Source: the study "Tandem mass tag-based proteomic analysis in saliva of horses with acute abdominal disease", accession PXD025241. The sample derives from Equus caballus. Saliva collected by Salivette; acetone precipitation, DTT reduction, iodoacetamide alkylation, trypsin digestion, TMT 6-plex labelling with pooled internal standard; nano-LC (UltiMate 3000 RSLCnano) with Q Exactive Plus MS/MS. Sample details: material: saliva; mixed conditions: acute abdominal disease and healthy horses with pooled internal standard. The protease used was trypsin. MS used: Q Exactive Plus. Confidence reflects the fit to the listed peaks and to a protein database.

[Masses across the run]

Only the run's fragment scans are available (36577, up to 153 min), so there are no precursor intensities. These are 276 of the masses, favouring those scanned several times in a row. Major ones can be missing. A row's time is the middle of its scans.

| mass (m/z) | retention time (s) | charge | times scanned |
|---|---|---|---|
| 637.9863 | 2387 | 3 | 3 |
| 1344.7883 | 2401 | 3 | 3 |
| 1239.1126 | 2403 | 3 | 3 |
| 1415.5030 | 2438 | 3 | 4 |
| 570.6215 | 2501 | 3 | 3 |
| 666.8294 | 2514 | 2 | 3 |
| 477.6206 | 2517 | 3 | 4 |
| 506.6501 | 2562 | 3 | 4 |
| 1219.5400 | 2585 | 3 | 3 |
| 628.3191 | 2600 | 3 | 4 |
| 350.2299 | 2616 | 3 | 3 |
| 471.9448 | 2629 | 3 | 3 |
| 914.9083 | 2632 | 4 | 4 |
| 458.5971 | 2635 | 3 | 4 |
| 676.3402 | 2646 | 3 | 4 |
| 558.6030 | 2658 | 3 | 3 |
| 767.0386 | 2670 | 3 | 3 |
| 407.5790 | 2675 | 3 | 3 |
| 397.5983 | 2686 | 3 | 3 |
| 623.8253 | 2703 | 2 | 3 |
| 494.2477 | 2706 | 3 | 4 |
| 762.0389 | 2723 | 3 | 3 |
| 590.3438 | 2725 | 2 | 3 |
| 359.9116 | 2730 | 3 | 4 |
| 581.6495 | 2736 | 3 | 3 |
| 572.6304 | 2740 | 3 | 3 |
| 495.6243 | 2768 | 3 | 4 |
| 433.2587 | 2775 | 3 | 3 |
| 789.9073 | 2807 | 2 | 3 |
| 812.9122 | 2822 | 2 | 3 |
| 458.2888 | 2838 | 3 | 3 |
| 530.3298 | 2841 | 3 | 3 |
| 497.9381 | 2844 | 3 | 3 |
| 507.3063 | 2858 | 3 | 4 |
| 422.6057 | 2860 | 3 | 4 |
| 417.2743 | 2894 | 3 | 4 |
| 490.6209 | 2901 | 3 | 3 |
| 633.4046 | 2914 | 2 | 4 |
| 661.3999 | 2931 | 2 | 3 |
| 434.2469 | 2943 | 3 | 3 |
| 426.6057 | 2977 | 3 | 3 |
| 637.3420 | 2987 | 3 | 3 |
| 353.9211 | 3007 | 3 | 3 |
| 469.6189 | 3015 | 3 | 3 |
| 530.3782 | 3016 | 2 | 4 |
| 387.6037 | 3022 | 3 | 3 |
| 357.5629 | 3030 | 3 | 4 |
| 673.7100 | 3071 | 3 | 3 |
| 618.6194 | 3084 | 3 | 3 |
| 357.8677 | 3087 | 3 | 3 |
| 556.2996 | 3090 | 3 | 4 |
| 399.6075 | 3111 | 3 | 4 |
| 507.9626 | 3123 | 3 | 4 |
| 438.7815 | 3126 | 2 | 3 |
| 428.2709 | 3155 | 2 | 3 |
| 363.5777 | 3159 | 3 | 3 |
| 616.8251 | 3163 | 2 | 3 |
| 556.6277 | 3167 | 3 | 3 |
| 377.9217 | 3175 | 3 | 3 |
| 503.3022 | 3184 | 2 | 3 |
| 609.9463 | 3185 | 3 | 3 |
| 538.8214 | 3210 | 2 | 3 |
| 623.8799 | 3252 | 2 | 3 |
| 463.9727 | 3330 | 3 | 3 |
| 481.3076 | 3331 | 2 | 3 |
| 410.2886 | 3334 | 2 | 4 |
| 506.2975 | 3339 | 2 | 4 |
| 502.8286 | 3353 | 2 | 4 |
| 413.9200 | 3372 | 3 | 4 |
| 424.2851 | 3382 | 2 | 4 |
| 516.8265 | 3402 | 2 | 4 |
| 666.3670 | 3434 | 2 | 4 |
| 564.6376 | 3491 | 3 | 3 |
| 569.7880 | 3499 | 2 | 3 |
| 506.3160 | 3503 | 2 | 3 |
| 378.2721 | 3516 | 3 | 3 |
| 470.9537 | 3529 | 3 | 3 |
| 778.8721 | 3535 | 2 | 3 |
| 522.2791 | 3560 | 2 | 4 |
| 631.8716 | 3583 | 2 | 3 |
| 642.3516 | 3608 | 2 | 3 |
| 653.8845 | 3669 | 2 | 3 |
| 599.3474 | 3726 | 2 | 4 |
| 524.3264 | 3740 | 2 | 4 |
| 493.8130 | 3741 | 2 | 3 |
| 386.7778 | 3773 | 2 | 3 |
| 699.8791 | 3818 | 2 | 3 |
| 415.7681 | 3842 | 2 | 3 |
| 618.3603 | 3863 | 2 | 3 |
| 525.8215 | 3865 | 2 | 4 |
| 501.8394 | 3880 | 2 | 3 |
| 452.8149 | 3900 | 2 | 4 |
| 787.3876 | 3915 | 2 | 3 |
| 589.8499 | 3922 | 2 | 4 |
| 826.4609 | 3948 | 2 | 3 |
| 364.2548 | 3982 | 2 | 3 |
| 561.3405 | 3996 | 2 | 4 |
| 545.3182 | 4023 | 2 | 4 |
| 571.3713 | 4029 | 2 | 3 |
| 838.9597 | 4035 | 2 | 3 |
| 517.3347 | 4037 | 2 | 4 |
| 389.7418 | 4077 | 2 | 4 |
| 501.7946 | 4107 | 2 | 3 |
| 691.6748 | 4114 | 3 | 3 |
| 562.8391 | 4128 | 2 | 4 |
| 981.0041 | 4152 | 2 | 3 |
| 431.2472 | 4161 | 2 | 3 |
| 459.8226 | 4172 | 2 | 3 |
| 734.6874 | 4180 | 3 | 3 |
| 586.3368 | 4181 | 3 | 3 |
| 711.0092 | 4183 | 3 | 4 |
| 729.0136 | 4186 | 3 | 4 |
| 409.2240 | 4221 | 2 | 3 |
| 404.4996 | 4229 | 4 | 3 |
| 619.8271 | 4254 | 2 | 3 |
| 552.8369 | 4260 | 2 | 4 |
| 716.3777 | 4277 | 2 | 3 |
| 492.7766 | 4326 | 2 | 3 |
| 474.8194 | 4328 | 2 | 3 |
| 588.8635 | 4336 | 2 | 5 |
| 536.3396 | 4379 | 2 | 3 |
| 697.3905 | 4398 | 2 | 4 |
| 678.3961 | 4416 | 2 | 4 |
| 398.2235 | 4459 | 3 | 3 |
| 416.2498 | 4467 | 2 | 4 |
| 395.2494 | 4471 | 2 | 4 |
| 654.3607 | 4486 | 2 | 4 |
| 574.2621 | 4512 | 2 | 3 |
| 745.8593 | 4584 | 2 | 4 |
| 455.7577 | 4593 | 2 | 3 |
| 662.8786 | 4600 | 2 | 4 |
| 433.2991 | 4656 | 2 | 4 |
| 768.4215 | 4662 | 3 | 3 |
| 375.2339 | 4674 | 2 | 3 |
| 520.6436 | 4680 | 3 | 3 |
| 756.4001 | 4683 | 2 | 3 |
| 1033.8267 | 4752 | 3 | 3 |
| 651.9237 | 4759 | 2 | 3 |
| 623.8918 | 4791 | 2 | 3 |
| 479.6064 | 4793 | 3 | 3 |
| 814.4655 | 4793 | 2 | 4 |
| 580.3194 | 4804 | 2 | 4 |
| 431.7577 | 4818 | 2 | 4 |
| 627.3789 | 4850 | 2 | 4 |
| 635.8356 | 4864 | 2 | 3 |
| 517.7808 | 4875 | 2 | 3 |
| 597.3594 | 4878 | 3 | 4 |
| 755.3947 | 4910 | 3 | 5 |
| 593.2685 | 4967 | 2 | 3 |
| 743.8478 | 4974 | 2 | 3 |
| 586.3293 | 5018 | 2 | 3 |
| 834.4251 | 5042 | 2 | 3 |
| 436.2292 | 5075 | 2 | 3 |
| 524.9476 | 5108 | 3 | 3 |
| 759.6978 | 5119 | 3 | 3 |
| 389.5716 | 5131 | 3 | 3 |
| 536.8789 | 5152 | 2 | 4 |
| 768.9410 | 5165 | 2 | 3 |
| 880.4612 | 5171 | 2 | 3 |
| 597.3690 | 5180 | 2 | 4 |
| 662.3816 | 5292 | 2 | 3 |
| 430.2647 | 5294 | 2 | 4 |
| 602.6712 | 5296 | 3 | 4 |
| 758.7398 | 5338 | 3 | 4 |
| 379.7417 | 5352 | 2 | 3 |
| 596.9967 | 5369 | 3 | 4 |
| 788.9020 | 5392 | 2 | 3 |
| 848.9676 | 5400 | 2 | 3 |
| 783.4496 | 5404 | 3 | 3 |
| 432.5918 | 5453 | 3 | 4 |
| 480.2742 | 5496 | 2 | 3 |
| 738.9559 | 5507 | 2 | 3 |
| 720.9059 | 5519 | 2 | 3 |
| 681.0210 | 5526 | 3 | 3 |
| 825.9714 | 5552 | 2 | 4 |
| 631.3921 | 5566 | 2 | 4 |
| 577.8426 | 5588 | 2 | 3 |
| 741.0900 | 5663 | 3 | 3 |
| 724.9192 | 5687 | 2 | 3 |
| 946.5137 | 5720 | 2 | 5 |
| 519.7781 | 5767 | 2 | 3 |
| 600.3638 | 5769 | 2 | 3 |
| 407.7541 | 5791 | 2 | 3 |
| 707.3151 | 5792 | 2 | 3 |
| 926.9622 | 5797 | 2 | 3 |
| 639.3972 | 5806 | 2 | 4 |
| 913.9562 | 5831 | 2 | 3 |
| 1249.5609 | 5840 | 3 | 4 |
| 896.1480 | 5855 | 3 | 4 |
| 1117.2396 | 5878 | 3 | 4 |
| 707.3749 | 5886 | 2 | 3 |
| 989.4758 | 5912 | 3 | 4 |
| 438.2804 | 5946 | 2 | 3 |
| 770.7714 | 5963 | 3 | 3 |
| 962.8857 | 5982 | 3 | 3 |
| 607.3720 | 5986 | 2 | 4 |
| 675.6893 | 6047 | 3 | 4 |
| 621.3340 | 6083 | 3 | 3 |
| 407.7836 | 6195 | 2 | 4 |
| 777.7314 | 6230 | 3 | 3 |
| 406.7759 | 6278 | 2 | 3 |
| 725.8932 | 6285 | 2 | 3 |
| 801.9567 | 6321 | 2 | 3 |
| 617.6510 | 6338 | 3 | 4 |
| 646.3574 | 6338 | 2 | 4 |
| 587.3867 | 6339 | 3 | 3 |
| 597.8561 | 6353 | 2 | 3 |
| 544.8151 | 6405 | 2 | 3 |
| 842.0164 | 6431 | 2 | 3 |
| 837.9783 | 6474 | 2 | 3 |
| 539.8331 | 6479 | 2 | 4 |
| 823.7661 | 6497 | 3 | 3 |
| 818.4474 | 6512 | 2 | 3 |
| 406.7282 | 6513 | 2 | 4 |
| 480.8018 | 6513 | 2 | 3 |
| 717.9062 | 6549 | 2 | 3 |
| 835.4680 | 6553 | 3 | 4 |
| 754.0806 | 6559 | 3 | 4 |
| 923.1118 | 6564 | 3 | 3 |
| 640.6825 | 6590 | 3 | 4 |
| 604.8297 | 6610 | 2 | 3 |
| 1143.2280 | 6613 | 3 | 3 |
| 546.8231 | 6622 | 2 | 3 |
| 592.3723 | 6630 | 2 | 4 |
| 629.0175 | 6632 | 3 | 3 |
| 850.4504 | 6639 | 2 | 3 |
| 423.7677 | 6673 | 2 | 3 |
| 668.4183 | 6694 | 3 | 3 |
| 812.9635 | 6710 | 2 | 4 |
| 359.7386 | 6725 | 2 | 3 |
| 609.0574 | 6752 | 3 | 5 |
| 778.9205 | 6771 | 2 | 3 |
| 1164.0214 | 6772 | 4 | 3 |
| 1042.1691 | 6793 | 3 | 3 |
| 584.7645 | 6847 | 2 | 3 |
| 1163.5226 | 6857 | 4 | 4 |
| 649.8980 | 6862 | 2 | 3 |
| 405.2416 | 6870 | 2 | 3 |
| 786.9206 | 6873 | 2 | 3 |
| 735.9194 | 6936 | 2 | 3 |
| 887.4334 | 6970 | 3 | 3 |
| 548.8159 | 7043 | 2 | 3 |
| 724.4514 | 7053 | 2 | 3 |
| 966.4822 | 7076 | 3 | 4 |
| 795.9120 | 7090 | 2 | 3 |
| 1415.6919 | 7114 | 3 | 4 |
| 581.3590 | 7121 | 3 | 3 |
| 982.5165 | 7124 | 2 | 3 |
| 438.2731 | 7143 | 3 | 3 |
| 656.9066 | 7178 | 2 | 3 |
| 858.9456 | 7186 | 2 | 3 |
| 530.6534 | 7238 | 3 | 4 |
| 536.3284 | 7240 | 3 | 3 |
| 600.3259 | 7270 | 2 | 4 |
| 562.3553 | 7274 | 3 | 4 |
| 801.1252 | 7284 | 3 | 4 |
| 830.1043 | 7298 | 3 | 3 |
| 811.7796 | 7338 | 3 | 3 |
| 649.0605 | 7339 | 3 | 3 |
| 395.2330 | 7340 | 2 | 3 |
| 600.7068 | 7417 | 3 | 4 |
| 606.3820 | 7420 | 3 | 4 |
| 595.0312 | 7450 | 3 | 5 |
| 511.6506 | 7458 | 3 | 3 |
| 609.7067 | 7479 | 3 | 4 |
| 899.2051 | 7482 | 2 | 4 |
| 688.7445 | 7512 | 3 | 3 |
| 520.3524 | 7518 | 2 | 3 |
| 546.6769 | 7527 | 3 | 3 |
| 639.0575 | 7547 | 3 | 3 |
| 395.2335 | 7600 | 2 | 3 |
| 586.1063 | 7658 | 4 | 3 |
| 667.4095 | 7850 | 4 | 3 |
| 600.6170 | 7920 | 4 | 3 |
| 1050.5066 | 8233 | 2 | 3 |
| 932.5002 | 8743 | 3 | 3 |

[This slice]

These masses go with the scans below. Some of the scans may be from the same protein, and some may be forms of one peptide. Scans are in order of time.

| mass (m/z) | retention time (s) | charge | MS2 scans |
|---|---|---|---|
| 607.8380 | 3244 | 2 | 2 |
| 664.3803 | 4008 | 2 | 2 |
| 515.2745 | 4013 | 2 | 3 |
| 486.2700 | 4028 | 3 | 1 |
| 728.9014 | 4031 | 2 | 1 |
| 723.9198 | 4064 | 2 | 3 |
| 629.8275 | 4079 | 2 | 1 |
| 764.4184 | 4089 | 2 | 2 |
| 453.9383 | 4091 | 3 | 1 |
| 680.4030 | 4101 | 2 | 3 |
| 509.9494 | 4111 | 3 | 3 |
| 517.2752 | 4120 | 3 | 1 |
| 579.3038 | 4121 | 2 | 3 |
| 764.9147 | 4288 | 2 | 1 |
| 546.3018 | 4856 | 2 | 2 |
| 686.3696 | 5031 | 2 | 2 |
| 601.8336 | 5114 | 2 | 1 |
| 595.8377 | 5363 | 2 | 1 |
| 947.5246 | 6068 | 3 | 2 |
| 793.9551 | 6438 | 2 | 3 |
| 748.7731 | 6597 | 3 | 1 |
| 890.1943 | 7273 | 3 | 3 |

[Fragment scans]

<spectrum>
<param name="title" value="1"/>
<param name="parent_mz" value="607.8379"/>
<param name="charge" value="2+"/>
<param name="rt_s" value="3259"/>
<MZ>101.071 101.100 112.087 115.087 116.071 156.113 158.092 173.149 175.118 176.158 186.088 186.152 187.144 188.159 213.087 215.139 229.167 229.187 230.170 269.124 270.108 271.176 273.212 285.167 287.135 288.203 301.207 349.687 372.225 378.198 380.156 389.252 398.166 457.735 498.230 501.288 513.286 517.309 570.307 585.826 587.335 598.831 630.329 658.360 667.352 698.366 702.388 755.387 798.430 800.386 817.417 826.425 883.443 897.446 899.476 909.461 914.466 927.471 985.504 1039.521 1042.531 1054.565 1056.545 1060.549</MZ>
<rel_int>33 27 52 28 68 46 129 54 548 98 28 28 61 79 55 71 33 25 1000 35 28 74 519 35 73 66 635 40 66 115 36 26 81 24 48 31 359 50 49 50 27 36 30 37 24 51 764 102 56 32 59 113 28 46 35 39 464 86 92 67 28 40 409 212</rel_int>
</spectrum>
Peak labels: 175.118 is y1 +R | 288.203 is y2 +L | 389.252 is y3 +T | 517.309 is y5 +GA | 702.388 is y7 +GQ | 817.417 is y8 +D | 914.466 is y9 +P | 457.735 is y9++ | 301.207 is b1 +(tmt)-A | 513.286 is b3 +PD | 570.307 is b4 +G | 698.366 is b5 +Q | 755.387 is b6 +G | 826.425 is b7 +A | 927.471 is b8 +T | 158.092 is y1-NH3 | 271.176 is y2-NH3 | 372.225 is y3-NH3 | 800.386 is y8-NH3 | 897.446 is y9-NH3 | 909.461 is b8-H2O | 273.212 is a1 | 798.430 is a7 | 899.476 is a8 | 598.831 is parent-H2O++ | 186.088 is int(GQ) | 187.144 is int(TL-CO) | 213.087 is int(PD) | 215.139 is int(TL) | 270.108 is int(PDG) | 398.166 is int(PDGQ) | 101.071 is Imm-Q | 112.087 is Imm-R-NH3 | 230.170 is intact tag
Assignment: (tmt)-APDGQGATLR
Probability correct: 99%

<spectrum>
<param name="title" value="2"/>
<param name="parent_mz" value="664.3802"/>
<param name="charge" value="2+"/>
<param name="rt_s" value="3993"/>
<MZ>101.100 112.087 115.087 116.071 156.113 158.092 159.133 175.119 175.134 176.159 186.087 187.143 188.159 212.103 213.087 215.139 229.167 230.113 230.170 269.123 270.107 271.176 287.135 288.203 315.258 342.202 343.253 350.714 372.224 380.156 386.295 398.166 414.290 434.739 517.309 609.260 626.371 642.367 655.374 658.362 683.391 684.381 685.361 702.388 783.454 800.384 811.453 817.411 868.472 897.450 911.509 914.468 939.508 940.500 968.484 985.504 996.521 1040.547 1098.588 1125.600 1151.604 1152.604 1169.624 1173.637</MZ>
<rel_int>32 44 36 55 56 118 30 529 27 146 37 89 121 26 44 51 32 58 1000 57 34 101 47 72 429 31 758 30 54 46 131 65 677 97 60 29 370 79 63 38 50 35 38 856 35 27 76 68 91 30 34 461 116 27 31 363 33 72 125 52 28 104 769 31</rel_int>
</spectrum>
Compared with scan 1, the neutral mass is about 113.08 Da heavier. Shared peaks include scan 1's y1, y2, y5, y7, y8 and y9. Shifted by that mass: that scan's b1 to 414.290 (b2 here), b3 to 626.371 (b4 here), b4 to 683.391 (b5 here), b5 to 811.453 (b6 here), b6 to 868.472 (b7 here).
Peak labels: 175.119 is y1 +R | 288.203 is y2 +L | 517.309 is y5 +GAT | 702.388 is y7 +GQ | 817.411 is y8 +D | 914.468 is y9 +P | 985.504 is y10 +A | 343.253 is b1 +(tmt)-L | 414.290 is b2 +A | 626.371 is b4 +PD | 683.391 is b5 +G | 811.453 is b6 +Q | 868.472 is b7 +G | 939.508 is b8 +A | 1040.547 is b9 +T | 158.092 is y1-NH3 | 271.176 is y2-NH3 | 372.224 is y3-NH3 | 684.381 is y7-H2O | 685.361 is y7-NH3 | 800.384 is y8-NH3 | 968.484 is y10-NH3 | 315.258 is a1 | 386.295 is a2 | 783.454 is a6 | 911.509 is a8 | 655.374 is parent-H2O++ | 186.087 is int(GQ) | 187.143 is int(TL-CO) | 212.103 is int(GAT-H2O) | 213.087 is int(PD) | 215.139 is int(TL) | 230.113 is int(GAT) | 270.107 is int(PDG) | 398.166 is int(PDGQ) | 112.087 is Imm-R-NH3 | 230.170 is intact tag
Assignment: (tmt)-LAPDGQGATLR
Probability correct: 99%

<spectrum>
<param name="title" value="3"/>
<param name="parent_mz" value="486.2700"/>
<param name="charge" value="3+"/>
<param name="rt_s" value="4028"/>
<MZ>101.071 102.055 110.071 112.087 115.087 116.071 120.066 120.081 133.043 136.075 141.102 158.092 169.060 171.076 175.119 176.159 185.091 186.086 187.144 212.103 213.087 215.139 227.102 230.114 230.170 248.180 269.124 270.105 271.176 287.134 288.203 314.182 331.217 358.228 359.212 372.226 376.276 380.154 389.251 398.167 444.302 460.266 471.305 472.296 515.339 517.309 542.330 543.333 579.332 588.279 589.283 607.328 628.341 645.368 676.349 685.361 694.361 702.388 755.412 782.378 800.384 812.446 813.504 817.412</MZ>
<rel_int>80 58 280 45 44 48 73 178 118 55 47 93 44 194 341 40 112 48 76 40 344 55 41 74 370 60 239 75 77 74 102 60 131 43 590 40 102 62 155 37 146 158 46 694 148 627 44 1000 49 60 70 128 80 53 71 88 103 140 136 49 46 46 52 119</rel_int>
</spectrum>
Compared with scan 2, this peptide measures about 129.04 Da heavier. Recurring here: that scan's y1, y2, y5, y7 and y8. Moved by the same mass: scan 2's b1 to 472.296 (b2 here), b2 to 543.333 (b3 here), b4 to 755.412 (b5 here).
Peak labels: 175.119 is y1 +R | 288.203 is y2 +L | 389.251 is y3 +T | 517.309 is y5 +GA | 645.368 is y6 +Q | 702.388 is y7 +G | 817.412 is y8 +D | 359.212 is b1 +(tmt)-E | 472.296 is b2 +L | 543.333 is b3 +A | 755.412 is b5 +PD | 158.092 is y1-NH3 | 271.176 is y2-NH3 | 372.226 is y3-NH3 | 628.341 is y6-NH3 | 314.182 is y6-H2O++ | 685.361 is y7-NH3 | 800.384 is y8-NH3 | 331.217 is a1 | 444.302 is a2 | 515.339 is a3 | 185.091 is int(PD-CO) | 186.086 is int(GQ) | 187.144 is int(TL-CO) | 212.103 is int(GAT-H2O) | 213.087 is int(PD) | 215.139 is int(TL) | 230.114 is int(GAT) | 398.167 is int(PDGQ) | 101.071 is Imm-Q | 102.055 is Imm-E | 112.087 is Imm-R-NH3 | 230.170 is intact tag
Assignment: (tmt)-ELAPDGQGATLR
Probability correct: 99%

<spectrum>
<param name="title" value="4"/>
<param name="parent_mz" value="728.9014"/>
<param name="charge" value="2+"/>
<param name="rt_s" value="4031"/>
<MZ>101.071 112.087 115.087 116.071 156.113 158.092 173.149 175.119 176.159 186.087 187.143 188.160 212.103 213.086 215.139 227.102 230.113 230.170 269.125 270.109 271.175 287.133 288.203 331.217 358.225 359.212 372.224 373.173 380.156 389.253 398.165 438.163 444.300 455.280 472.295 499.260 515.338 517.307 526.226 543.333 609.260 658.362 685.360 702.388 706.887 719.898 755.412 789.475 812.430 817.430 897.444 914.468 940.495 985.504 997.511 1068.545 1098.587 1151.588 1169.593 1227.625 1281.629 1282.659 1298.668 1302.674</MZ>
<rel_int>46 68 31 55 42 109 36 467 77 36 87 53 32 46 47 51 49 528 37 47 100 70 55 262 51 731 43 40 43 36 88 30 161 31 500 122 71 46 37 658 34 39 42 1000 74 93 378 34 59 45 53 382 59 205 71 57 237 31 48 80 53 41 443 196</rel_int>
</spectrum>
The same neutral mass as scan 3, at another charge and at about the same time. The peaks in common include scan 3's b2, b3, b5, y1, y2, y3, y5 and y7.
Peak labels: 175.119 is y1 +R | 288.203 is y2 +L | 389.253 is y3 +T | 517.307 is y5 +GA | 702.388 is y7 +GQ | 914.468 is y9 +PD | 985.504 is y10 +A | 1098.587 is y11 +L | 359.212 is b1 +(tmt)-E | 472.295 is b2 +L | 543.333 is b3 +A | 755.412 is b5 +PD | 812.430 is b6 +G | 940.495 is b7 +Q | 997.511 is b8 +G | 1068.545 is b9 +A | 1169.593 is b10 +T | 158.092 is y1-NH3 | 271.175 is y2-NH3 | 372.224 is y3-NH3 | 685.360 is y7-NH3 | 897.444 is y9-NH3 | 1151.588 is b10-H2O | 331.217 is a1 | 444.300 is a2 | 515.338 is a3 | 719.898 is parent-H2O++ | 186.087 is int(GQ) | 187.143 is int(TL-CO) | 212.103 is int(GAT-H2O) | 213.086 is int(PD) | 215.139 is int(TL) | 230.113 is int(GAT) | 270.109 is int(PDG) | 398.165 is int(PDGQ) | 526.226 is int(PDGQGA) | 101.071 is Imm-Q | 112.087 is Imm-R-NH3 | 230.170 is intact tag
Assignment: (tmt)-ELAPDGQGATLR
Probability correct: 99%

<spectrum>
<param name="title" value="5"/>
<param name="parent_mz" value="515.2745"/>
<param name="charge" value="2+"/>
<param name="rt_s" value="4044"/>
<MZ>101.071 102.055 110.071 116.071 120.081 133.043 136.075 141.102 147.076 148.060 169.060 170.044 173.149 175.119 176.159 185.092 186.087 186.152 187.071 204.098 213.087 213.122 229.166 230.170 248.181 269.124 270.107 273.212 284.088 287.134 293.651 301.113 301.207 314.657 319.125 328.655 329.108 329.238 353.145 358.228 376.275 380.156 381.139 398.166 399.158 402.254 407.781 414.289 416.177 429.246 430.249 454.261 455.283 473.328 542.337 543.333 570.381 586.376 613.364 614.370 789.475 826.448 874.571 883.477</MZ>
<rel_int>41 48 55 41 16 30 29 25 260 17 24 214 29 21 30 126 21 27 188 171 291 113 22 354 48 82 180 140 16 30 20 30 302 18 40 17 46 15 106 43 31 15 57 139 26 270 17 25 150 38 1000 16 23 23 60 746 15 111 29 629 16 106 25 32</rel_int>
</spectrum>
Peak labels: 147.076 is y1 +Q | 204.098 is y2 +G | 319.125 is y3 +D | 416.177 is y4 +P | 301.207 is b1 +(tmt)-A | 430.249 is b2 +E | 543.333 is b3 +L | 614.370 is b4 +A | 826.448 is b6 +PD | 883.477 is b7 +G | 186.087 is y2-H2O | 187.071 is y2-NH3 | 301.113 is y3-H2O | 398.166 is y4-H2O | 273.212 is a1 | 402.254 is a2 | 586.376 is a4 | 185.092 is int(PD-CO) | 213.087 is int(PD) | 270.107 is int(PDG) | 101.071 is Imm-Q | 102.055 is Imm-E | 230.170 is intact tag
Assignment: (tmt)-AELAPDGQ
Probability correct: 99%

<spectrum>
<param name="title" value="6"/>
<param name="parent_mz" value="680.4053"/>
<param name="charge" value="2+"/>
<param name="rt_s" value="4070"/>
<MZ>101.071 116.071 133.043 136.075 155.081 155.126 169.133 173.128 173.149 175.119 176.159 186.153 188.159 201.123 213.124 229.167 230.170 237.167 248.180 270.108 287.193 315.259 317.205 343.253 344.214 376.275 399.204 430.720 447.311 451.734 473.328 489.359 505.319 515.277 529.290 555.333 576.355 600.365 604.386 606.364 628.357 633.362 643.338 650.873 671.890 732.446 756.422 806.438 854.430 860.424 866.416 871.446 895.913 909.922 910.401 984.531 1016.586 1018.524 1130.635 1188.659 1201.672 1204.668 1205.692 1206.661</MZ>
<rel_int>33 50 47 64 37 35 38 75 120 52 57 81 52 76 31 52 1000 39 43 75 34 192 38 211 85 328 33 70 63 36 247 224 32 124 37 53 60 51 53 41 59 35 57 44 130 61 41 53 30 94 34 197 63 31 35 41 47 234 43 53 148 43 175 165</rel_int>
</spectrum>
Peak labels: 376.275 is y1 +K(tmt) | 489.359 is y2 +L | 604.386 is y3 +D | 732.446 is y4 +Q | 1016.586 is y7 +GNI | 344.214 is b1 +(tmt)-N | 515.277 is b3 +GN | 628.357 is b4 +I | 756.422 is b5 +Q | 871.446 is b6 +D | 984.531 is b7 +L | 600.365 is a4 | 671.890 is parent-NH3++ | 101.071 is Imm-Q | 230.170 is intact tag
Assignment: (tmt)-NGNIQDLK(tmt)
Probability correct: 99%

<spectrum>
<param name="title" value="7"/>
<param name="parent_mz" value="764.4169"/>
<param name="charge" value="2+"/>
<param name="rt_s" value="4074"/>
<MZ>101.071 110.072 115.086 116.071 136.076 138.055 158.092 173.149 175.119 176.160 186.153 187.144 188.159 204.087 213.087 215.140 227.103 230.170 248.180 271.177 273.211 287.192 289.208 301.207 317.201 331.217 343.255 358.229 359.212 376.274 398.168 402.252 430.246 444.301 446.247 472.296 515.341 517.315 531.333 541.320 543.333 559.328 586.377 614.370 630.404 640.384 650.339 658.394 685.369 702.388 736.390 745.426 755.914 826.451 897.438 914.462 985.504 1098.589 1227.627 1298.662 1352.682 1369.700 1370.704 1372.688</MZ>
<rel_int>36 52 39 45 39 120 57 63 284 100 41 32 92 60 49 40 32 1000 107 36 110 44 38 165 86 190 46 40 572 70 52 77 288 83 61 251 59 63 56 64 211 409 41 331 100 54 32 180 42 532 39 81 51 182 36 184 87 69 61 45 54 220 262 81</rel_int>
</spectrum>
Compared with scan 4, the neutral mass is about 71.03 Da heavier. Recurring here: that scan's y1, y7, y9, y10 and y11. Moved by the same mass: that scan's b1 to 430.246 (b2 here), b2 to 543.333 (b3 here), b3 to 614.370 (b4 here), b5 to 826.451 (b6 here).
Peak labels: 175.119 is y1 +R | 702.388 is y7 | 914.462 is y9 +PD | 985.504 is y10 +A | 1098.589 is y11 +L | 1227.627 is y12 +E | 301.207 is b1 +(tmt)-A | 430.246 is b2 +E | 543.333 is b3 +L | 614.370 is b4 +A | 826.451 is b6 +PD | 158.092 is y1-NH3 | 271.177 is y2-NH3 | 897.438 is y9-NH3 | 273.211 is a1 | 402.252 is a2 | 515.341 is a3 | 586.377 is a4 | 398.168 is int(PDGQ) | 101.071 is Imm-Q | 230.170 is intact tag
Assignment: (tmt)-AELAPDGQGATLR
Probability correct: 99%

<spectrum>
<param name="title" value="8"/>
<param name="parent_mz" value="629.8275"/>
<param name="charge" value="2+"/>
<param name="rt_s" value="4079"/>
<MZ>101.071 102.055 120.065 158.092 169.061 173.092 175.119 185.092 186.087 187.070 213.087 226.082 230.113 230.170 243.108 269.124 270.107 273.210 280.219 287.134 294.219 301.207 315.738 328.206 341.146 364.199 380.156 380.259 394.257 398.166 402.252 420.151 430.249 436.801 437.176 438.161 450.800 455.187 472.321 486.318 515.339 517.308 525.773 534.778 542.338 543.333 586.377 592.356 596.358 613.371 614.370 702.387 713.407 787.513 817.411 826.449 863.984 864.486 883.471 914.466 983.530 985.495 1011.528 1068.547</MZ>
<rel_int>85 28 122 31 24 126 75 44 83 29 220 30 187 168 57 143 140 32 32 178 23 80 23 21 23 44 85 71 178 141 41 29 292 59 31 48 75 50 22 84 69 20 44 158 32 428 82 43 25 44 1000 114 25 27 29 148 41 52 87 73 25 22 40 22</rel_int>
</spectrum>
Compared with scan 5, the neutral mass is about 229.11 Da heavier. Shared peaks include scan 5's b1, b2, b3, b4, b6 and b7.
Peak labels: 120.065 is y1 +T | 301.207 is b1 +(tmt)-A | 430.249 is b2 +E | 543.333 is b3 +L | 614.370 is b4 +A | 826.449 is b6 +PD | 883.471 is b7 +G | 1011.528 is b8 +Q | 1068.547 is b9 +G | 102.055 is y1-H2O | 173.092 is y2-H2O | 230.113 is y3-H2O | 596.358 is b4-H2O | 273.210 is a1 | 402.252 is a2 | 515.339 is a3 | 586.377 is a4 | 983.530 is a8 | 158.092 is int(GQ-CO) | 185.092 is int(PD-CO) | 186.087 is int(GQ) | 213.087 is int(PD) | 243.108 is int(GQG) | 270.107 is int(PDG) | 341.146 is int(APDG) | 398.166 is int(PDGQ) | 455.187 is int(PDGQG) | 101.071 is Imm-Q | 230.170 is intact tag
Assignment: (tmt)-AELAPDGQGAT
Probability correct: 99%

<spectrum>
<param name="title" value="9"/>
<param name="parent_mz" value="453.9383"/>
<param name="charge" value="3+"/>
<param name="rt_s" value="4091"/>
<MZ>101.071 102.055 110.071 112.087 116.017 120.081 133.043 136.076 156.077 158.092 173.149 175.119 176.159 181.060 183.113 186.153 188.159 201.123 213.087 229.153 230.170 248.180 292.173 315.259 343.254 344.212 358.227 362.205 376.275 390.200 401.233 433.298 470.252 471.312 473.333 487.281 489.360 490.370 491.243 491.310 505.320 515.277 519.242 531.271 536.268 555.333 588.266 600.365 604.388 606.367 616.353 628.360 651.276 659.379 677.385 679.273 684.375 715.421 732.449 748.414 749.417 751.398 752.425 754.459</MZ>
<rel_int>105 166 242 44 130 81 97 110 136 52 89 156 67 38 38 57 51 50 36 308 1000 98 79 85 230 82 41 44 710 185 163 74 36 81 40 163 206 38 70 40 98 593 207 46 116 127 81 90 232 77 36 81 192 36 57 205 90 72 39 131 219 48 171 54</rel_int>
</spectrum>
The same neutral mass as scan 6, at another charge and at about the same time. The peaks in common include that scan's b1, b3, b4, y1, y2, y3 and y4.
Peak labels: 376.275 is y1 +K(tmt) | 489.360 is y2 +L | 604.388 is y3 +D | 732.449 is y4 +Q | 344.212 is b1 +(tmt)-N | 401.233 is b2 +G | 515.277 is b3 +N | 628.360 is b4 +I | 715.421 is y4-NH3 | 487.281 is a3 | 600.365 is a4 | 101.071 is Imm-Q | 230.170 is intact tag
Assignment: (tmt)-NGNIQDLK(tmt)
Probability correct: 99%

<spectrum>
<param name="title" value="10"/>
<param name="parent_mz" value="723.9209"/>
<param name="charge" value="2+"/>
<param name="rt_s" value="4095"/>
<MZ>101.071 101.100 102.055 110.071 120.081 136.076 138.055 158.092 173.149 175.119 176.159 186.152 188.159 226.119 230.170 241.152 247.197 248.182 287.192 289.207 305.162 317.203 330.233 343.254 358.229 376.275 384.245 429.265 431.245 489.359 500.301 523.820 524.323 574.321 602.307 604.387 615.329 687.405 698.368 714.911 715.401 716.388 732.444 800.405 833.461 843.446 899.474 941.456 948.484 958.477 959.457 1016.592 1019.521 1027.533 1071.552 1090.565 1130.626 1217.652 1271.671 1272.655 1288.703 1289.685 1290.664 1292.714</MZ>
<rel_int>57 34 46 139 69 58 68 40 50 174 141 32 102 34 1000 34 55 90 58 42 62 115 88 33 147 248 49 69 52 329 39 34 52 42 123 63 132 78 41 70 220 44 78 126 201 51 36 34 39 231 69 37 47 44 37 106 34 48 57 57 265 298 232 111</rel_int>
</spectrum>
Against scan 6, the neutral mass is about 87.03 Da heavier. The peaks in common include that scan's y1, y2, y3, y4 and y7. Shifted by that mass: scan 6's b1 to 431.245 (b2 here), b3 to 602.307 (b4 here), b4 to 715.401 (b5 here), b5 to 843.446 (b6 here), b6 to 958.477 (b7 here).
Peak labels: 376.275 is y1 +K(tmt) | 489.359 is y2 +L | 604.387 is y3 +D | 732.444 is y4 +Q | 1016.592 is y7 +GNI | 1130.626 is y8 +N | 317.203 is b1 +(tmt)-S | 431.245 is b2 +N | 602.307 is b4 +GN | 715.401 is b5 +I | 843.446 is b6 +Q | 958.477 is b7 +D | 1071.552 is b8 +L | 698.368 is b5-NH3 | 941.456 is b7-NH3 | 289.207 is a1 | 714.911 is parent-H2O++ | 101.071 is Imm-Q | 230.170 is intact tag
Assignment: (tmt)-SNGNIQDLK(tmt)
Probability correct: 99%

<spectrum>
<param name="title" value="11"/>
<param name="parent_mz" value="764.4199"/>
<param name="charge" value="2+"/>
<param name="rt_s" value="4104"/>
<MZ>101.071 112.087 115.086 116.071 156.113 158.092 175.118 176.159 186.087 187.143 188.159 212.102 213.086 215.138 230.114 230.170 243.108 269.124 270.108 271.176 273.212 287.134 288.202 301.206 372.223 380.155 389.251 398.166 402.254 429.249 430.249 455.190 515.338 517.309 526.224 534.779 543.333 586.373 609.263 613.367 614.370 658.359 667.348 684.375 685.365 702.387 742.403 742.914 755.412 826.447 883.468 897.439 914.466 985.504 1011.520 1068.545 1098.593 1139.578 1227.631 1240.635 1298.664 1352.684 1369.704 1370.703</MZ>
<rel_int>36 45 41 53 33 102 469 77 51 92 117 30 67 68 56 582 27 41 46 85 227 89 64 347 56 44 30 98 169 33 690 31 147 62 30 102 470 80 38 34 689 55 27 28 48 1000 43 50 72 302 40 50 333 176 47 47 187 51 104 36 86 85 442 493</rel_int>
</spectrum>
Same precursor as scan 7. Recurring here: scan 7's b4, b6, y1, y7, y9, y10, y11 and y12.
Peak labels: 175.118 is y1 +R | 288.202 is y2 +L | 389.251 is y3 +T | 517.309 is y5 +GA | 702.387 is y7 +GQ | 914.466 is y9 +PD | 985.504 is y10 +A | 1098.593 is y11 +L | 1227.631 is y12 +E | 301.206 is b1 +(tmt)-A | 430.249 is b2 +E | 543.333 is b3 +L | 614.370 is b4 +A | 826.447 is b6 +PD | 883.468 is b7 +G | 1011.520 is b8 +Q | 1068.545 is b9 +G | 1139.578 is b10 +A | 1240.635 is b11 +T | 158.092 is y1-NH3 | 271.176 is y2-NH3 | 372.223 is y3-NH3 | 684.375 is y7-H2O | 685.365 is y7-NH3 | 897.439 is y9-NH3 | 273.212 is a1 | 402.254 is a2 | 515.338 is a3 | 586.373 is a4 | 755.412 is parent-H2O++ | 186.087 is int(GQ) | 187.143 is int(TL-CO) | 212.102 is int(GAT-H2O) | 213.086 is int(PD) | 215.138 is int(TL) | 230.114 is int(GAT) | 243.108 is int(GQG) | 270.108 is int(PDG) | 398.166 is int(PDGQ) | 455.190 is int(PDGQG) | 526.224 is int(PDGQGA) | 101.071 is Imm-Q | 112.087 is Imm-R-NH3 | 230.170 is intact tag
Assignment: (tmt)-AELAPDGQGATLR
Probability correct: 99%

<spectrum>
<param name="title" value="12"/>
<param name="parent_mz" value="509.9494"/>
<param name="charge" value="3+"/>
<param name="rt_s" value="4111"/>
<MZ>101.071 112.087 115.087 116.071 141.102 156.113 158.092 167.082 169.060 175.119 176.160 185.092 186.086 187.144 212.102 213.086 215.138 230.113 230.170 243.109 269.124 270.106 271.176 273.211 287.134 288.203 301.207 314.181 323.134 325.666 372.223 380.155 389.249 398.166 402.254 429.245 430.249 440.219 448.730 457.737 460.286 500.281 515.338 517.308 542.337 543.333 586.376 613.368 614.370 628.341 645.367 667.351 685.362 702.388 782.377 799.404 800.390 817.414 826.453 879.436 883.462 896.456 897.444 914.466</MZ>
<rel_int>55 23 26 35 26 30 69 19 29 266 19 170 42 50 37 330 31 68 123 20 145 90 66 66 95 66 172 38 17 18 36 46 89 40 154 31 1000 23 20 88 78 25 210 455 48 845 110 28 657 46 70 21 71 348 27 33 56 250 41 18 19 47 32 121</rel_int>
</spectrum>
The same neutral mass as scan 11, at another charge and at about the same time. Shared peaks include scan 11's b6, b7, y1, y2, y3, y5, y7 and y9.
Peak labels: 175.119 is y1 +R | 288.203 is y2 +L | 389.249 is y3 +T | 460.286 is y4 +A | 517.308 is y5 +G | 645.367 is y6 +Q | 702.388 is y7 +G | 817.414 is y8 +D | 914.466 is y9 +P | 457.737 is y9++ | 301.207 is b1 +(tmt)-A | 430.249 is b2 +E | 543.333 is b3 +L | 614.370 is b4 +A | 826.453 is b6 +PD | 883.462 is b7 +G | 158.092 is y1-NH3 | 271.176 is y2-NH3 | 372.223 is y3-NH3 | 500.281 is y5-NH3 | 628.341 is y6-NH3 | 314.181 is y6-H2O++ | 685.362 is y7-NH3 | 799.404 is y8-H2O | 800.390 is y8-NH3 | 896.456 is y9-H2O | 897.444 is y9-NH3 | 448.730 is y9-H2O++ | 273.211 is a1 | 402.254 is a2 | 515.338 is a3 | 586.376 is a4 | 185.092 is int(PD-CO) | 186.086 is int(GQ) | 187.144 is int(TL-CO) | 212.102 is int(GAT-H2O) | 213.086 is int(PD) | 215.138 is int(TL) | 230.113 is int(GAT) | 243.109 is int(GQG) | 270.106 is int(PDG) | 398.166 is int(PDGQ) | 101.071 is Imm-Q | 112.087 is Imm-R-NH3 | 230.170 is intact tag
Assignment: (tmt)-AELAPDGQGATLR
Probability correct: 99%

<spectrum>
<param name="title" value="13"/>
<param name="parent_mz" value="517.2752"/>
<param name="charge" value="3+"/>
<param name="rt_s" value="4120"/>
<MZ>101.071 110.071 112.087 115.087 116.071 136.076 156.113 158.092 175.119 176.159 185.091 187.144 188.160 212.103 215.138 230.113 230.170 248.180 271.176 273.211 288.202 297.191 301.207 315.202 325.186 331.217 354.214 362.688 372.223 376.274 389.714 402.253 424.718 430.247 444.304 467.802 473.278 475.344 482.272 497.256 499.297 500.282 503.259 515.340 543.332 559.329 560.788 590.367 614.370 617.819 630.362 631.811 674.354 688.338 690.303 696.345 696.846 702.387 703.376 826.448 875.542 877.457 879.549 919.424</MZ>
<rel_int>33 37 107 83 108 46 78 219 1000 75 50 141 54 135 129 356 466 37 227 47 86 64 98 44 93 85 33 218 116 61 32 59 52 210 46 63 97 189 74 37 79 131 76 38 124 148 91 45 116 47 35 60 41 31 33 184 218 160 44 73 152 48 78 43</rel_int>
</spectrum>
Peak labels: no ion series assigned
Assignment: none found

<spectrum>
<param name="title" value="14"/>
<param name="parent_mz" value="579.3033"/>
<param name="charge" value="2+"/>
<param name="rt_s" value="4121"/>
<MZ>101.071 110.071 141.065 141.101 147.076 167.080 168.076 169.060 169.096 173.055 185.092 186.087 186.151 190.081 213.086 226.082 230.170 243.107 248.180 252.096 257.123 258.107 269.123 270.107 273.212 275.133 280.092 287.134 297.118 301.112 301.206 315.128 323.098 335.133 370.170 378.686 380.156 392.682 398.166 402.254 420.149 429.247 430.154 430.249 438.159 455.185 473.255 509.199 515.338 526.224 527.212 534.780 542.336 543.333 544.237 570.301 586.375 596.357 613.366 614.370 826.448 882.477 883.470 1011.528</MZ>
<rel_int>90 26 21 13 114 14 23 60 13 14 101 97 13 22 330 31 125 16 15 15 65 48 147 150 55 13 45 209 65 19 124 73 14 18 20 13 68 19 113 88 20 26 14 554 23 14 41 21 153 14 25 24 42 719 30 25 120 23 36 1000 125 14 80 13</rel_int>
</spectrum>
Compared with scan 8, this peptide measures about 101.05 Da lighter. Recurring here: that scan's b1, b2, b3, b4, b6, b7 and b8.
Peak labels: 147.076 is y2 +GA | 275.133 is y3 +Q | 544.237 is y6 +PDG | 301.206 is b1 +(tmt)-A | 430.249 is b2 +E | 543.333 is b3 +L | 614.370 is b4 +A | 826.448 is b6 +PD | 883.470 is b7 +G | 1011.528 is b8 +Q | 257.123 is y3-H2O | 258.107 is y3-NH3 | 315.128 is y4-NH3 | 430.154 is y5-NH3 | 526.224 is y6-H2O | 527.212 is y6-NH3 | 596.357 is b4-H2O | 273.212 is a1 | 402.254 is a2 | 515.338 is a3 | 586.375 is a4 | 570.301 is parent-H2O++ | 141.101 is int(AP-CO) | 169.096 is int(AP) | 173.055 is int(DG) | 185.092 is int(PD-CO) | 186.087 is int(GQ) | 213.086 is int(PD) | 243.107 is int(GQG) | 270.107 is int(PDG) | 301.112 is int(DGQ) | 398.166 is int(PDGQ) | 455.185 is int(PDGQG) | 101.071 is Imm-Q | 230.170 is intact tag
Assignment: (tmt)-AELAPDGQGA
Probability correct: 99%

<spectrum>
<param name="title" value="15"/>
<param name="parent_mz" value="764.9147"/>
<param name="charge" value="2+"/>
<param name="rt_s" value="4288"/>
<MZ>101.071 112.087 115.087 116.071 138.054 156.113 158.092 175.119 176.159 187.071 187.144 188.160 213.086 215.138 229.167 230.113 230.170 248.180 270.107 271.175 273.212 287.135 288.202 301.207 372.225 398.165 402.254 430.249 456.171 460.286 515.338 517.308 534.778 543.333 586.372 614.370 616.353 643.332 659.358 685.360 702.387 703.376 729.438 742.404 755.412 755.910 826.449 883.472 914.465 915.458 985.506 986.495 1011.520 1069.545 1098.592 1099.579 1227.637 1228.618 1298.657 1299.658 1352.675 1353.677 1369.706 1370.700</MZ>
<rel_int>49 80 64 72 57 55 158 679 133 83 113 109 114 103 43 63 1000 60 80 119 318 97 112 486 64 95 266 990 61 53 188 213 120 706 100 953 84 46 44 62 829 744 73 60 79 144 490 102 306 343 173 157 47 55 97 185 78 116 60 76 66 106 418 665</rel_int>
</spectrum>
Peak labels: 175.119 is y1 +R | 288.202 is y2 +L | 460.286 is y4 +AT | 517.308 is y5 +G | 702.387 is y7 +GQ | 914.465 is y9 +PD | 985.506 is y10 +A | 1098.592 is y11 +L | 1227.637 is y12 +E | 301.207 is b1 +(tmt)-A | 430.249 is b2 +E | 543.333 is b3 +L | 614.370 is b4 +A | 826.449 is b6 +PD | 883.472 is b7 +G | 1011.520 is b8 +Q | 158.092 is y1-NH3 | 271.175 is y2-NH3 | 372.225 is y3-NH3 | 685.360 is y7-NH3 | 273.212 is a1 | 402.254 is a2 | 515.338 is a3 | 586.372 is a4 | 755.412 is parent-H2O++ | 755.910 is parent-NH3++ | 187.144 is int(TL-CO) | 213.086 is int(PD) | 215.138 is int(TL) | 230.113 is int(GAT) | 270.107 is int(PDG) | 398.165 is int(PDGQ) | 101.071 is Imm-Q | 112.087 is Imm-R-NH3 | 230.170 is intact tag
Assignment: (tmt)-AELAPDGQGATLR via the M+1 peak
Probability correct: 85%
Runners-up: (tmt)-AELAPDGQ(deam)GATLR (5%)

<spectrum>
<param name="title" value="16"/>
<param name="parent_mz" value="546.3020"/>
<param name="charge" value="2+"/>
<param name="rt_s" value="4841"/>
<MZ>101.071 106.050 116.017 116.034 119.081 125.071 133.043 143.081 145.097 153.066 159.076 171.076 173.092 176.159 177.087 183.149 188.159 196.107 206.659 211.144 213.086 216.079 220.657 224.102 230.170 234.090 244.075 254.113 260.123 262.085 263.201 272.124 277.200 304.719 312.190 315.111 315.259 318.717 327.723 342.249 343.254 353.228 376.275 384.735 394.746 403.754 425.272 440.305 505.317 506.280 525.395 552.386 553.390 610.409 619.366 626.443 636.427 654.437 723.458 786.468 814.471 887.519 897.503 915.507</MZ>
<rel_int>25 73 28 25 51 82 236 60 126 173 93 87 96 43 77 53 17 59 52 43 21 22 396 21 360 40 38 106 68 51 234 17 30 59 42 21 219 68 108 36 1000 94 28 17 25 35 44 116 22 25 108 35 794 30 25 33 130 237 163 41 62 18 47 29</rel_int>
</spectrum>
Peak labels: 106.050 is y1 +S | 177.087 is y2 +A | 343.254 is b1 +(tmt)-I | 440.305 is b2 +P | 553.390 is b3 +I | 654.437 is b4 +T | 814.471 is b5 +C(cam) | 915.507 is b6 +T | 159.076 is y2-H2O | 260.123 is y3-H2O | 636.427 is b4-H2O | 897.503 is b6-H2O | 315.259 is a1 | 525.395 is a3 | 626.443 is a4 | 786.468 is a5 | 887.519 is a6 | 145.097 is int(TA-CO) | 173.092 is int(TA) | 183.149 is int(PI-CO) | 211.144 is int(PI) | 234.090 is int(TC(cam)-CO) | 244.075 is int(TC(cam)-H2O) | 262.085 is int(TC(cam)) | 312.190 is int(PIT) | 133.043 is Imm-C(cam) | 230.170 is intact tag
Assignment: (tmt)-IPITC(cam)TAS
Probability correct: 99%

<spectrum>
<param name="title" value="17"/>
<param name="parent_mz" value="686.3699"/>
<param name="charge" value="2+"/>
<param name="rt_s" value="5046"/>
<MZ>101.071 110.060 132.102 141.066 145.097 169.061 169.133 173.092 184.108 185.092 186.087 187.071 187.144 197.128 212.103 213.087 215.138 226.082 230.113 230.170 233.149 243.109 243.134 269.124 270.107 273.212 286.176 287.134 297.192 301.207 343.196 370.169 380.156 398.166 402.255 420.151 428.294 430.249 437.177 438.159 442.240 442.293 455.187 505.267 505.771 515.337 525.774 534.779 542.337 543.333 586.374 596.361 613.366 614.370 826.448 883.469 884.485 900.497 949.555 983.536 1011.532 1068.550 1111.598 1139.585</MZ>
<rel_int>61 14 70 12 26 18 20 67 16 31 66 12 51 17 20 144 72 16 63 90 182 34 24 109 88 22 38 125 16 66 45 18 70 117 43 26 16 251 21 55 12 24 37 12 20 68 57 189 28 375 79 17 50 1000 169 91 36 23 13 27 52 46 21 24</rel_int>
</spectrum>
Against scan 8, this peptide measures about 113.08 Da heavier. Recurring here: scan 8's b1, b2, b3, b4, b6, b7, b8 and b9. Moved by the same mass: scan 8's y1 to 233.149 (y2 here).
Peak labels: 132.102 is y1 +L | 233.149 is y2 +T | 301.207 is b1 +(tmt)-A | 430.249 is b2 +E | 543.333 is b3 +L | 614.370 is b4 +A | 826.448 is b6 +PD | 883.469 is b7 +G | 1011.532 is b8 +Q | 1068.550 is b9 +G | 1139.585 is b10 +A | 215.138 is y2-H2O | 286.176 is y3-H2O | 343.196 is y4-H2O | 596.361 is b4-H2O | 273.212 is a1 | 402.255 is a2 | 515.337 is a3 | 586.374 is a4 | 983.536 is a8 | 1111.598 is a10 | 145.097 is int(AT-CO) | 173.092 is int(AT) | 185.092 is int(PD-CO) | 186.087 is int(GQ) | 212.103 is int(GAT-H2O) | 213.087 is int(PD) | 230.113 is int(GAT) | 243.109 is int(GQG) | 243.134 is int(EL) | 270.107 is int(PDG) | 398.166 is int(PDGQ) | 455.187 is int(PDGQG) | 101.071 is Imm-Q | 230.170 is intact tag
Assignment: (tmt)-AELAPDGQGATL
Probability correct: 99%

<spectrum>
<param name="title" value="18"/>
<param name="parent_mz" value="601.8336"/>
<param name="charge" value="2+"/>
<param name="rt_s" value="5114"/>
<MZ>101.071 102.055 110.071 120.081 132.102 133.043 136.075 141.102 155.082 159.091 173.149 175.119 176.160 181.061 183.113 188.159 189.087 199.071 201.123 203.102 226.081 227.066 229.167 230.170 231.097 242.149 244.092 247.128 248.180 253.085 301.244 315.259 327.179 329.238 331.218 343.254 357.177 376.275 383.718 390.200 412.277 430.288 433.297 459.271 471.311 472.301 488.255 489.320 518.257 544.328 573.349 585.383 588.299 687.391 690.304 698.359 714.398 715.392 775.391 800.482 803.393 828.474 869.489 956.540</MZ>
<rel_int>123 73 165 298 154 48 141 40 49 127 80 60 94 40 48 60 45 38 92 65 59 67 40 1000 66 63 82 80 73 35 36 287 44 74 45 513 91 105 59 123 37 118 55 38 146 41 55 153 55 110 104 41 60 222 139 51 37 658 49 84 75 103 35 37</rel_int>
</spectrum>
Peak labels: 132.102 is y1 +L | 247.128 is y2 +D | 343.254 is b1 +(tmt)-I | 430.288 is b2 +S | 544.328 is b3 +N | 715.392 is b5 +GN | 828.474 is b6 +I | 956.540 is b7 +Q | 357.177 is y3-H2O | 412.277 is b2-H2O | 698.359 is b5-NH3 | 315.259 is a1 | 800.482 is a6 | 101.071 is Imm-Q | 230.170 is intact tag
Assignment: (tmt)-ISNGNIQDL
Probability correct: 99%

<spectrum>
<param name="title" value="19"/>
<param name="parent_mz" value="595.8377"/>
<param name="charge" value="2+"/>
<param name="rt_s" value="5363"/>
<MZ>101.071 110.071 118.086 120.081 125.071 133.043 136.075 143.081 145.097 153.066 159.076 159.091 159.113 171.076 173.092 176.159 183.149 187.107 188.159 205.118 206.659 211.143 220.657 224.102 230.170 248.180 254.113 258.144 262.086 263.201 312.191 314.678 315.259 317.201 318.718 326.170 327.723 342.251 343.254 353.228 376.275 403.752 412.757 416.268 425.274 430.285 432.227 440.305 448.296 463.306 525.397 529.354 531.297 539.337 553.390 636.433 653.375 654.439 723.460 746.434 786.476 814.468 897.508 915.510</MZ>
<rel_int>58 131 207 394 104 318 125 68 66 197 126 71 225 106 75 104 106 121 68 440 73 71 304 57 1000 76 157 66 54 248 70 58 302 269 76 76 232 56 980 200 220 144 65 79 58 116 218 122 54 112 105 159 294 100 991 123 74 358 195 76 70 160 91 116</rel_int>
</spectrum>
Relative to scan 16, this peptide measures about 99.07 Da heavier. Shared peaks include that scan's b1, b2, b3, b4, b5 and b6. Shifted by that mass: scan 16's y1 to 205.118 (y2 here).
Peak labels: 118.086 is y1 +V | 205.118 is y2 +S | 343.254 is b1 +(tmt)-I | 440.305 is b2 +P | 553.390 is b3 +I | 654.439 is b4 +T | 814.468 is b5 +C(cam) | 915.510 is b6 +T | 187.107 is y2-H2O | 258.144 is y3-H2O | 636.433 is b4-H2O | 897.508 is b6-H2O | 315.259 is a1 | 525.397 is a3 | 786.476 is a5 | 312.191 is int(PIT) | 133.043 is Imm-C(cam) | 230.170 is intact tag
Assignment: (tmt)-IPITC(cam)TASV
Probability correct: 99%

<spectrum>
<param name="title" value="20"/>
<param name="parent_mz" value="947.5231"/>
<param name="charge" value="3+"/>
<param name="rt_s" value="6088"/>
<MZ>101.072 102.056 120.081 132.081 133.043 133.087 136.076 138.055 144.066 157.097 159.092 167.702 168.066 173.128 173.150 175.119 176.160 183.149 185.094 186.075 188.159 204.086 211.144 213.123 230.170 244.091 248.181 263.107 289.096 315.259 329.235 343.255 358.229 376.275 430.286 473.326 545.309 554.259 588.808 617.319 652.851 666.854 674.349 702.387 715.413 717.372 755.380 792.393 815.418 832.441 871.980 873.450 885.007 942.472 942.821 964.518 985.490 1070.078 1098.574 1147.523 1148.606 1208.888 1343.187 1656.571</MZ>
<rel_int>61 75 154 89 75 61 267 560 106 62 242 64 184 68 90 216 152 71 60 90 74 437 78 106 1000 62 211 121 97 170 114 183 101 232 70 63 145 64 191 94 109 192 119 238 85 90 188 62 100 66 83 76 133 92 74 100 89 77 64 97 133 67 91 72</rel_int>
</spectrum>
Compared with scan 11, the neutral mass is about 1312.72 Da heavier. Recurring here: that scan's y1, y7, y10 and y11.
Peak labels: 175.119 is y1 +R | 702.387 is y7 | 985.490 is y10 +APD | 1098.574 is y11 +L | 885.007 is y15++ | 1148.606 is y20++ | 343.255 is b1 +(tmt)-I | 430.286 is b2 +S | 545.309 is b3 +N(deam) | 871.980 is b12++ | 1070.078 is b16++ | 315.259 is a1 | 101.072 is Imm-Q | 102.056 is Imm-E | 230.170 is intact tag
Assignment: (tmt)-ISN(deam)GNIQDLK(tmt)AELAPDGQGATLR
Probability correct: 80%

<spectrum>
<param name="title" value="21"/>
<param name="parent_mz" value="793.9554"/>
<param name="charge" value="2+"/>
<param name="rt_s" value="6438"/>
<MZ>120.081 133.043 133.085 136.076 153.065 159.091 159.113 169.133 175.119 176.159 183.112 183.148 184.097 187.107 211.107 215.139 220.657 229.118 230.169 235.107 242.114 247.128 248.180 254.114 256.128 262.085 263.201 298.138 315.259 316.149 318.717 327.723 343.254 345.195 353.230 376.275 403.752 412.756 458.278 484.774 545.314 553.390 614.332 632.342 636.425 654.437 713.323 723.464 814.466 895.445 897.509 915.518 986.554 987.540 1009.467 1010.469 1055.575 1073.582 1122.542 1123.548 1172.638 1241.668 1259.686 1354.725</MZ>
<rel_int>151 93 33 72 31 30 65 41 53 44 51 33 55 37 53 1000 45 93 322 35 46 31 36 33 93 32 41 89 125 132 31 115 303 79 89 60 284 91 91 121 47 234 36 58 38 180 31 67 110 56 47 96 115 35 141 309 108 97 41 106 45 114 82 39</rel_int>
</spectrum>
Against scan 19, the neutral mass is about 396.24 Da heavier. Recurring here: scan 19's b1, b3, b4, b5 and b6.
Peak labels: 215.139 is y2 +PV | 343.254 is b1 +(tmt)-I | 553.390 is b3 +PI | 654.437 is b4 +T | 814.466 is b5 +C(cam) | 915.518 is b6 +T | 986.554 is b7 +A | 1073.582 is b8 +S | 1259.686 is b10 +VS | 636.425 is b4-H2O | 897.509 is b6-H2O | 1055.575 is b8-H2O | 1241.668 is b10-H2O | 315.259 is a1 | 159.113 is int(SV-CO) | 187.107 is int(SV) | 262.085 is int(TC(cam)) | 133.043 is Imm-C(cam) | 230.169 is intact tag
Assignment: (tmt)-IPITC(cam)TASVSLPV
Probability correct: 99%

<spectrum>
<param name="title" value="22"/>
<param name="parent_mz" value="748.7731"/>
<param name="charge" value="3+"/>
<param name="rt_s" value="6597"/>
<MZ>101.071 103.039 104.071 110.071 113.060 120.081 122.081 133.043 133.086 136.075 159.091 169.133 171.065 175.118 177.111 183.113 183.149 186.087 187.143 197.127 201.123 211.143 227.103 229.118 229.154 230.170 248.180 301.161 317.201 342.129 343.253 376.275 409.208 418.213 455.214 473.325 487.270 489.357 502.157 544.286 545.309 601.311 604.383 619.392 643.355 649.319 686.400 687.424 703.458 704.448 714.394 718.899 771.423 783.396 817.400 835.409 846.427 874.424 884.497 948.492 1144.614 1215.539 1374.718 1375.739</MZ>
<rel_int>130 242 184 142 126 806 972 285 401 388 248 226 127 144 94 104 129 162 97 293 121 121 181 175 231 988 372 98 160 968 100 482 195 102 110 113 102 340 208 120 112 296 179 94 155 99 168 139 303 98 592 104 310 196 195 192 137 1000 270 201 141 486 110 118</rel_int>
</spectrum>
Peak labels: 376.275 is y1 +K(tmt) | 489.357 is y2 +L | 604.383 is y3 +D | 703.458 is y4 +V | 649.319 is b4 | 835.409 is b6 +VS | 948.492 is b7 +L | 1144.614 is b9 +PV | 544.286 is b3-H2O | 817.400 is b6-H2O | 101.071 is Imm-Q | 133.043 is Imm-C(cam) | 230.170 is intact tag
Assignment: (tmt)-C(cam)TASVSLPVIGQVVDLK(tmt)
Probability correct: 90%

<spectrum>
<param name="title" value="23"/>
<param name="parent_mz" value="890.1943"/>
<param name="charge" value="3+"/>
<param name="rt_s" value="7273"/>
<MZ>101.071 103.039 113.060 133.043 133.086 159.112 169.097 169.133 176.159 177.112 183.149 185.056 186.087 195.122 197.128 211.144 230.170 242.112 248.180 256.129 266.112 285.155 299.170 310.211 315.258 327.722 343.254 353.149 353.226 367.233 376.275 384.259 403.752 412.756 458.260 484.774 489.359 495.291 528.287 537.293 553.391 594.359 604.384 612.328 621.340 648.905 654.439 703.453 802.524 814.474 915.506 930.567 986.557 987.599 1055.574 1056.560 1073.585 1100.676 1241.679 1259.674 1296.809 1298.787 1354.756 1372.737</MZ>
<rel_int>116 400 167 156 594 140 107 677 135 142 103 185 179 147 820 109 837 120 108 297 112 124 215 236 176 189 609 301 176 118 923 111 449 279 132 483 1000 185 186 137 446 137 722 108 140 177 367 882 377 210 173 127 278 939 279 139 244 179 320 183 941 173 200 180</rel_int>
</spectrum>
Compared with scan 22, the neutral mass is about 424.26 Da heavier. The peaks in common include scan 22's y1, y2, y3 and y4. Moved by the same mass: that scan's b4 to 1073.585 (b8 here), b6 to 1259.674 (b10 here).
Peak labels: 376.275 is y1 +K(tmt) | 489.359 is y2 +L | 604.384 is y3 +D | 703.453 is y4 +V | 802.524 is y5 +V | 930.567 is y6 +Q | 987.599 is y7 +G | 1100.676 is y8 +I | 1296.809 is y10 +PV | 648.905 is y10++ | 343.254 is b1 +(tmt)-I | 553.391 is b3 +PI | 654.439 is b4 +T | 814.474 is b5 +C(cam) | 915.506 is b6 +T | 986.557 is b7 +A | 1073.585 is b8 +S | 1259.674 is b10 +VS | 1055.574 is b8-H2O | 1241.679 is b10-H2O | 1354.756 is b11-H2O | 315.258 is a1 | 169.133 is int(PV-CO) | 183.149 is int(PI-CO) | 186.087 is int(GQ) | 197.128 is int(PV) | 211.144 is int(PI) | 285.155 is int(GQV) | 299.170 is int(IGQ) | 310.211 is int(LPV) | 367.233 is int(PVIG) | 495.291 is int(PVIGQ) | 594.359 is int(PVIGQV) | 101.071 is Imm-Q | 133.043 is Imm-C(cam) | 230.170 is intact tag
Assignment: (tmt)-IPITC(cam)TASVSLPVIGQVVDLK(tmt)
Probability correct: 99%

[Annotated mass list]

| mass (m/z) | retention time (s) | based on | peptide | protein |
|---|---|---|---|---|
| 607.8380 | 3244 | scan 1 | (tmt)-APDGQGATLR | Parotid secretory protein (Q0PMN3) |
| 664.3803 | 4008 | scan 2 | (tmt)-LAPDGQGATLR | Parotid secretory protein (Q0PMN3) |
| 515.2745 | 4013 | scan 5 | (tmt)-AELAPDGQ | Parotid secretory protein (Q0PMN3) |
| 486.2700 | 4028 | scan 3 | (tmt)-ELAPDGQGATLR | Parotid secretory protein (Q0PMN3) |
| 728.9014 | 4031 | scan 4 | (tmt)-ELAPDGQGATLR | Parotid secretory protein (Q0PMN3) |
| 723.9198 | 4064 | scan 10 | (tmt)-SNGNIQDLK(tmt) | Parotid secretory protein (Q0PMN3) |
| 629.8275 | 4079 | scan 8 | (tmt)-AELAPDGQGAT | Parotid secretory protein (Q0PMN3) |
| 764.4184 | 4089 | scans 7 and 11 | (tmt)-AELAPDGQGATLR | Parotid secretory protein (Q0PMN3) |
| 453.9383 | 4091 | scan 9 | (tmt)-NGNIQDLK(tmt) | Parotid secretory protein (Q0PMN3) |
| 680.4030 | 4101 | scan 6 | (tmt)-NGNIQDLK(tmt) | Parotid secretory protein (Q0PMN3) |
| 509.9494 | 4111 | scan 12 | (tmt)-AELAPDGQGATLR | Parotid secretory protein (Q0PMN3) |
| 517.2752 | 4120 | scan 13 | unknown | - |
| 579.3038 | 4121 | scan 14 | (tmt)-AELAPDGQGA | Parotid secretory protein (Q0PMN3) |
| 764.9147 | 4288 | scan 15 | (tmt)-AELAPDGQGATLR via the M+1 peak | Parotid secretory protein (Q0PMN3) |
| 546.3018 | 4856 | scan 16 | (tmt)-IPITC(cam)TAS | Parotid secretory protein (Q0PMN3) |
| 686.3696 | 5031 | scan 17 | (tmt)-AELAPDGQGATL | Parotid secretory protein (Q0PMN3) |
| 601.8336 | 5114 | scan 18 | (tmt)-ISNGNIQDL | Parotid secretory protein (Q0PMN3) |
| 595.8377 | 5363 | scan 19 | (tmt)-IPITC(cam)TASV | Parotid secretory protein (Q0PMN3) |
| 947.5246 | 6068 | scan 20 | (tmt)-ISN(deam)GNIQDLK(tmt)AELAPDGQGATLR (uncertain) | Parotid secretory protein (Q0PMN3), if the peptide is right |
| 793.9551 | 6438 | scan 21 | (tmt)-IPITC(cam)TASVSLPV | Parotid secretory protein (Q0PMN3) |
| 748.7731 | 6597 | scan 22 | (tmt)-C(cam)TASVSLPVIGQVVDLK(tmt) | Parotid secretory protein (Q0PMN3) |
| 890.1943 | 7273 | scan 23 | (tmt)-IPITC(cam)TASVSLPVIGQVVDLK(tmt) | Parotid secretory protein (Q0PMN3) |

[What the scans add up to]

- Scans 1, 2, 3, 4, 5, 6, 7, 8, 9, 10, 11, 12, 14, 15, 16, 17, 18, 19, 21, 22 and 23: 16 peptides of Parotid secretory protein (Q0PMN3). These scans cover residues 104-147 of its 249 residues. Scan 20 may belong here too.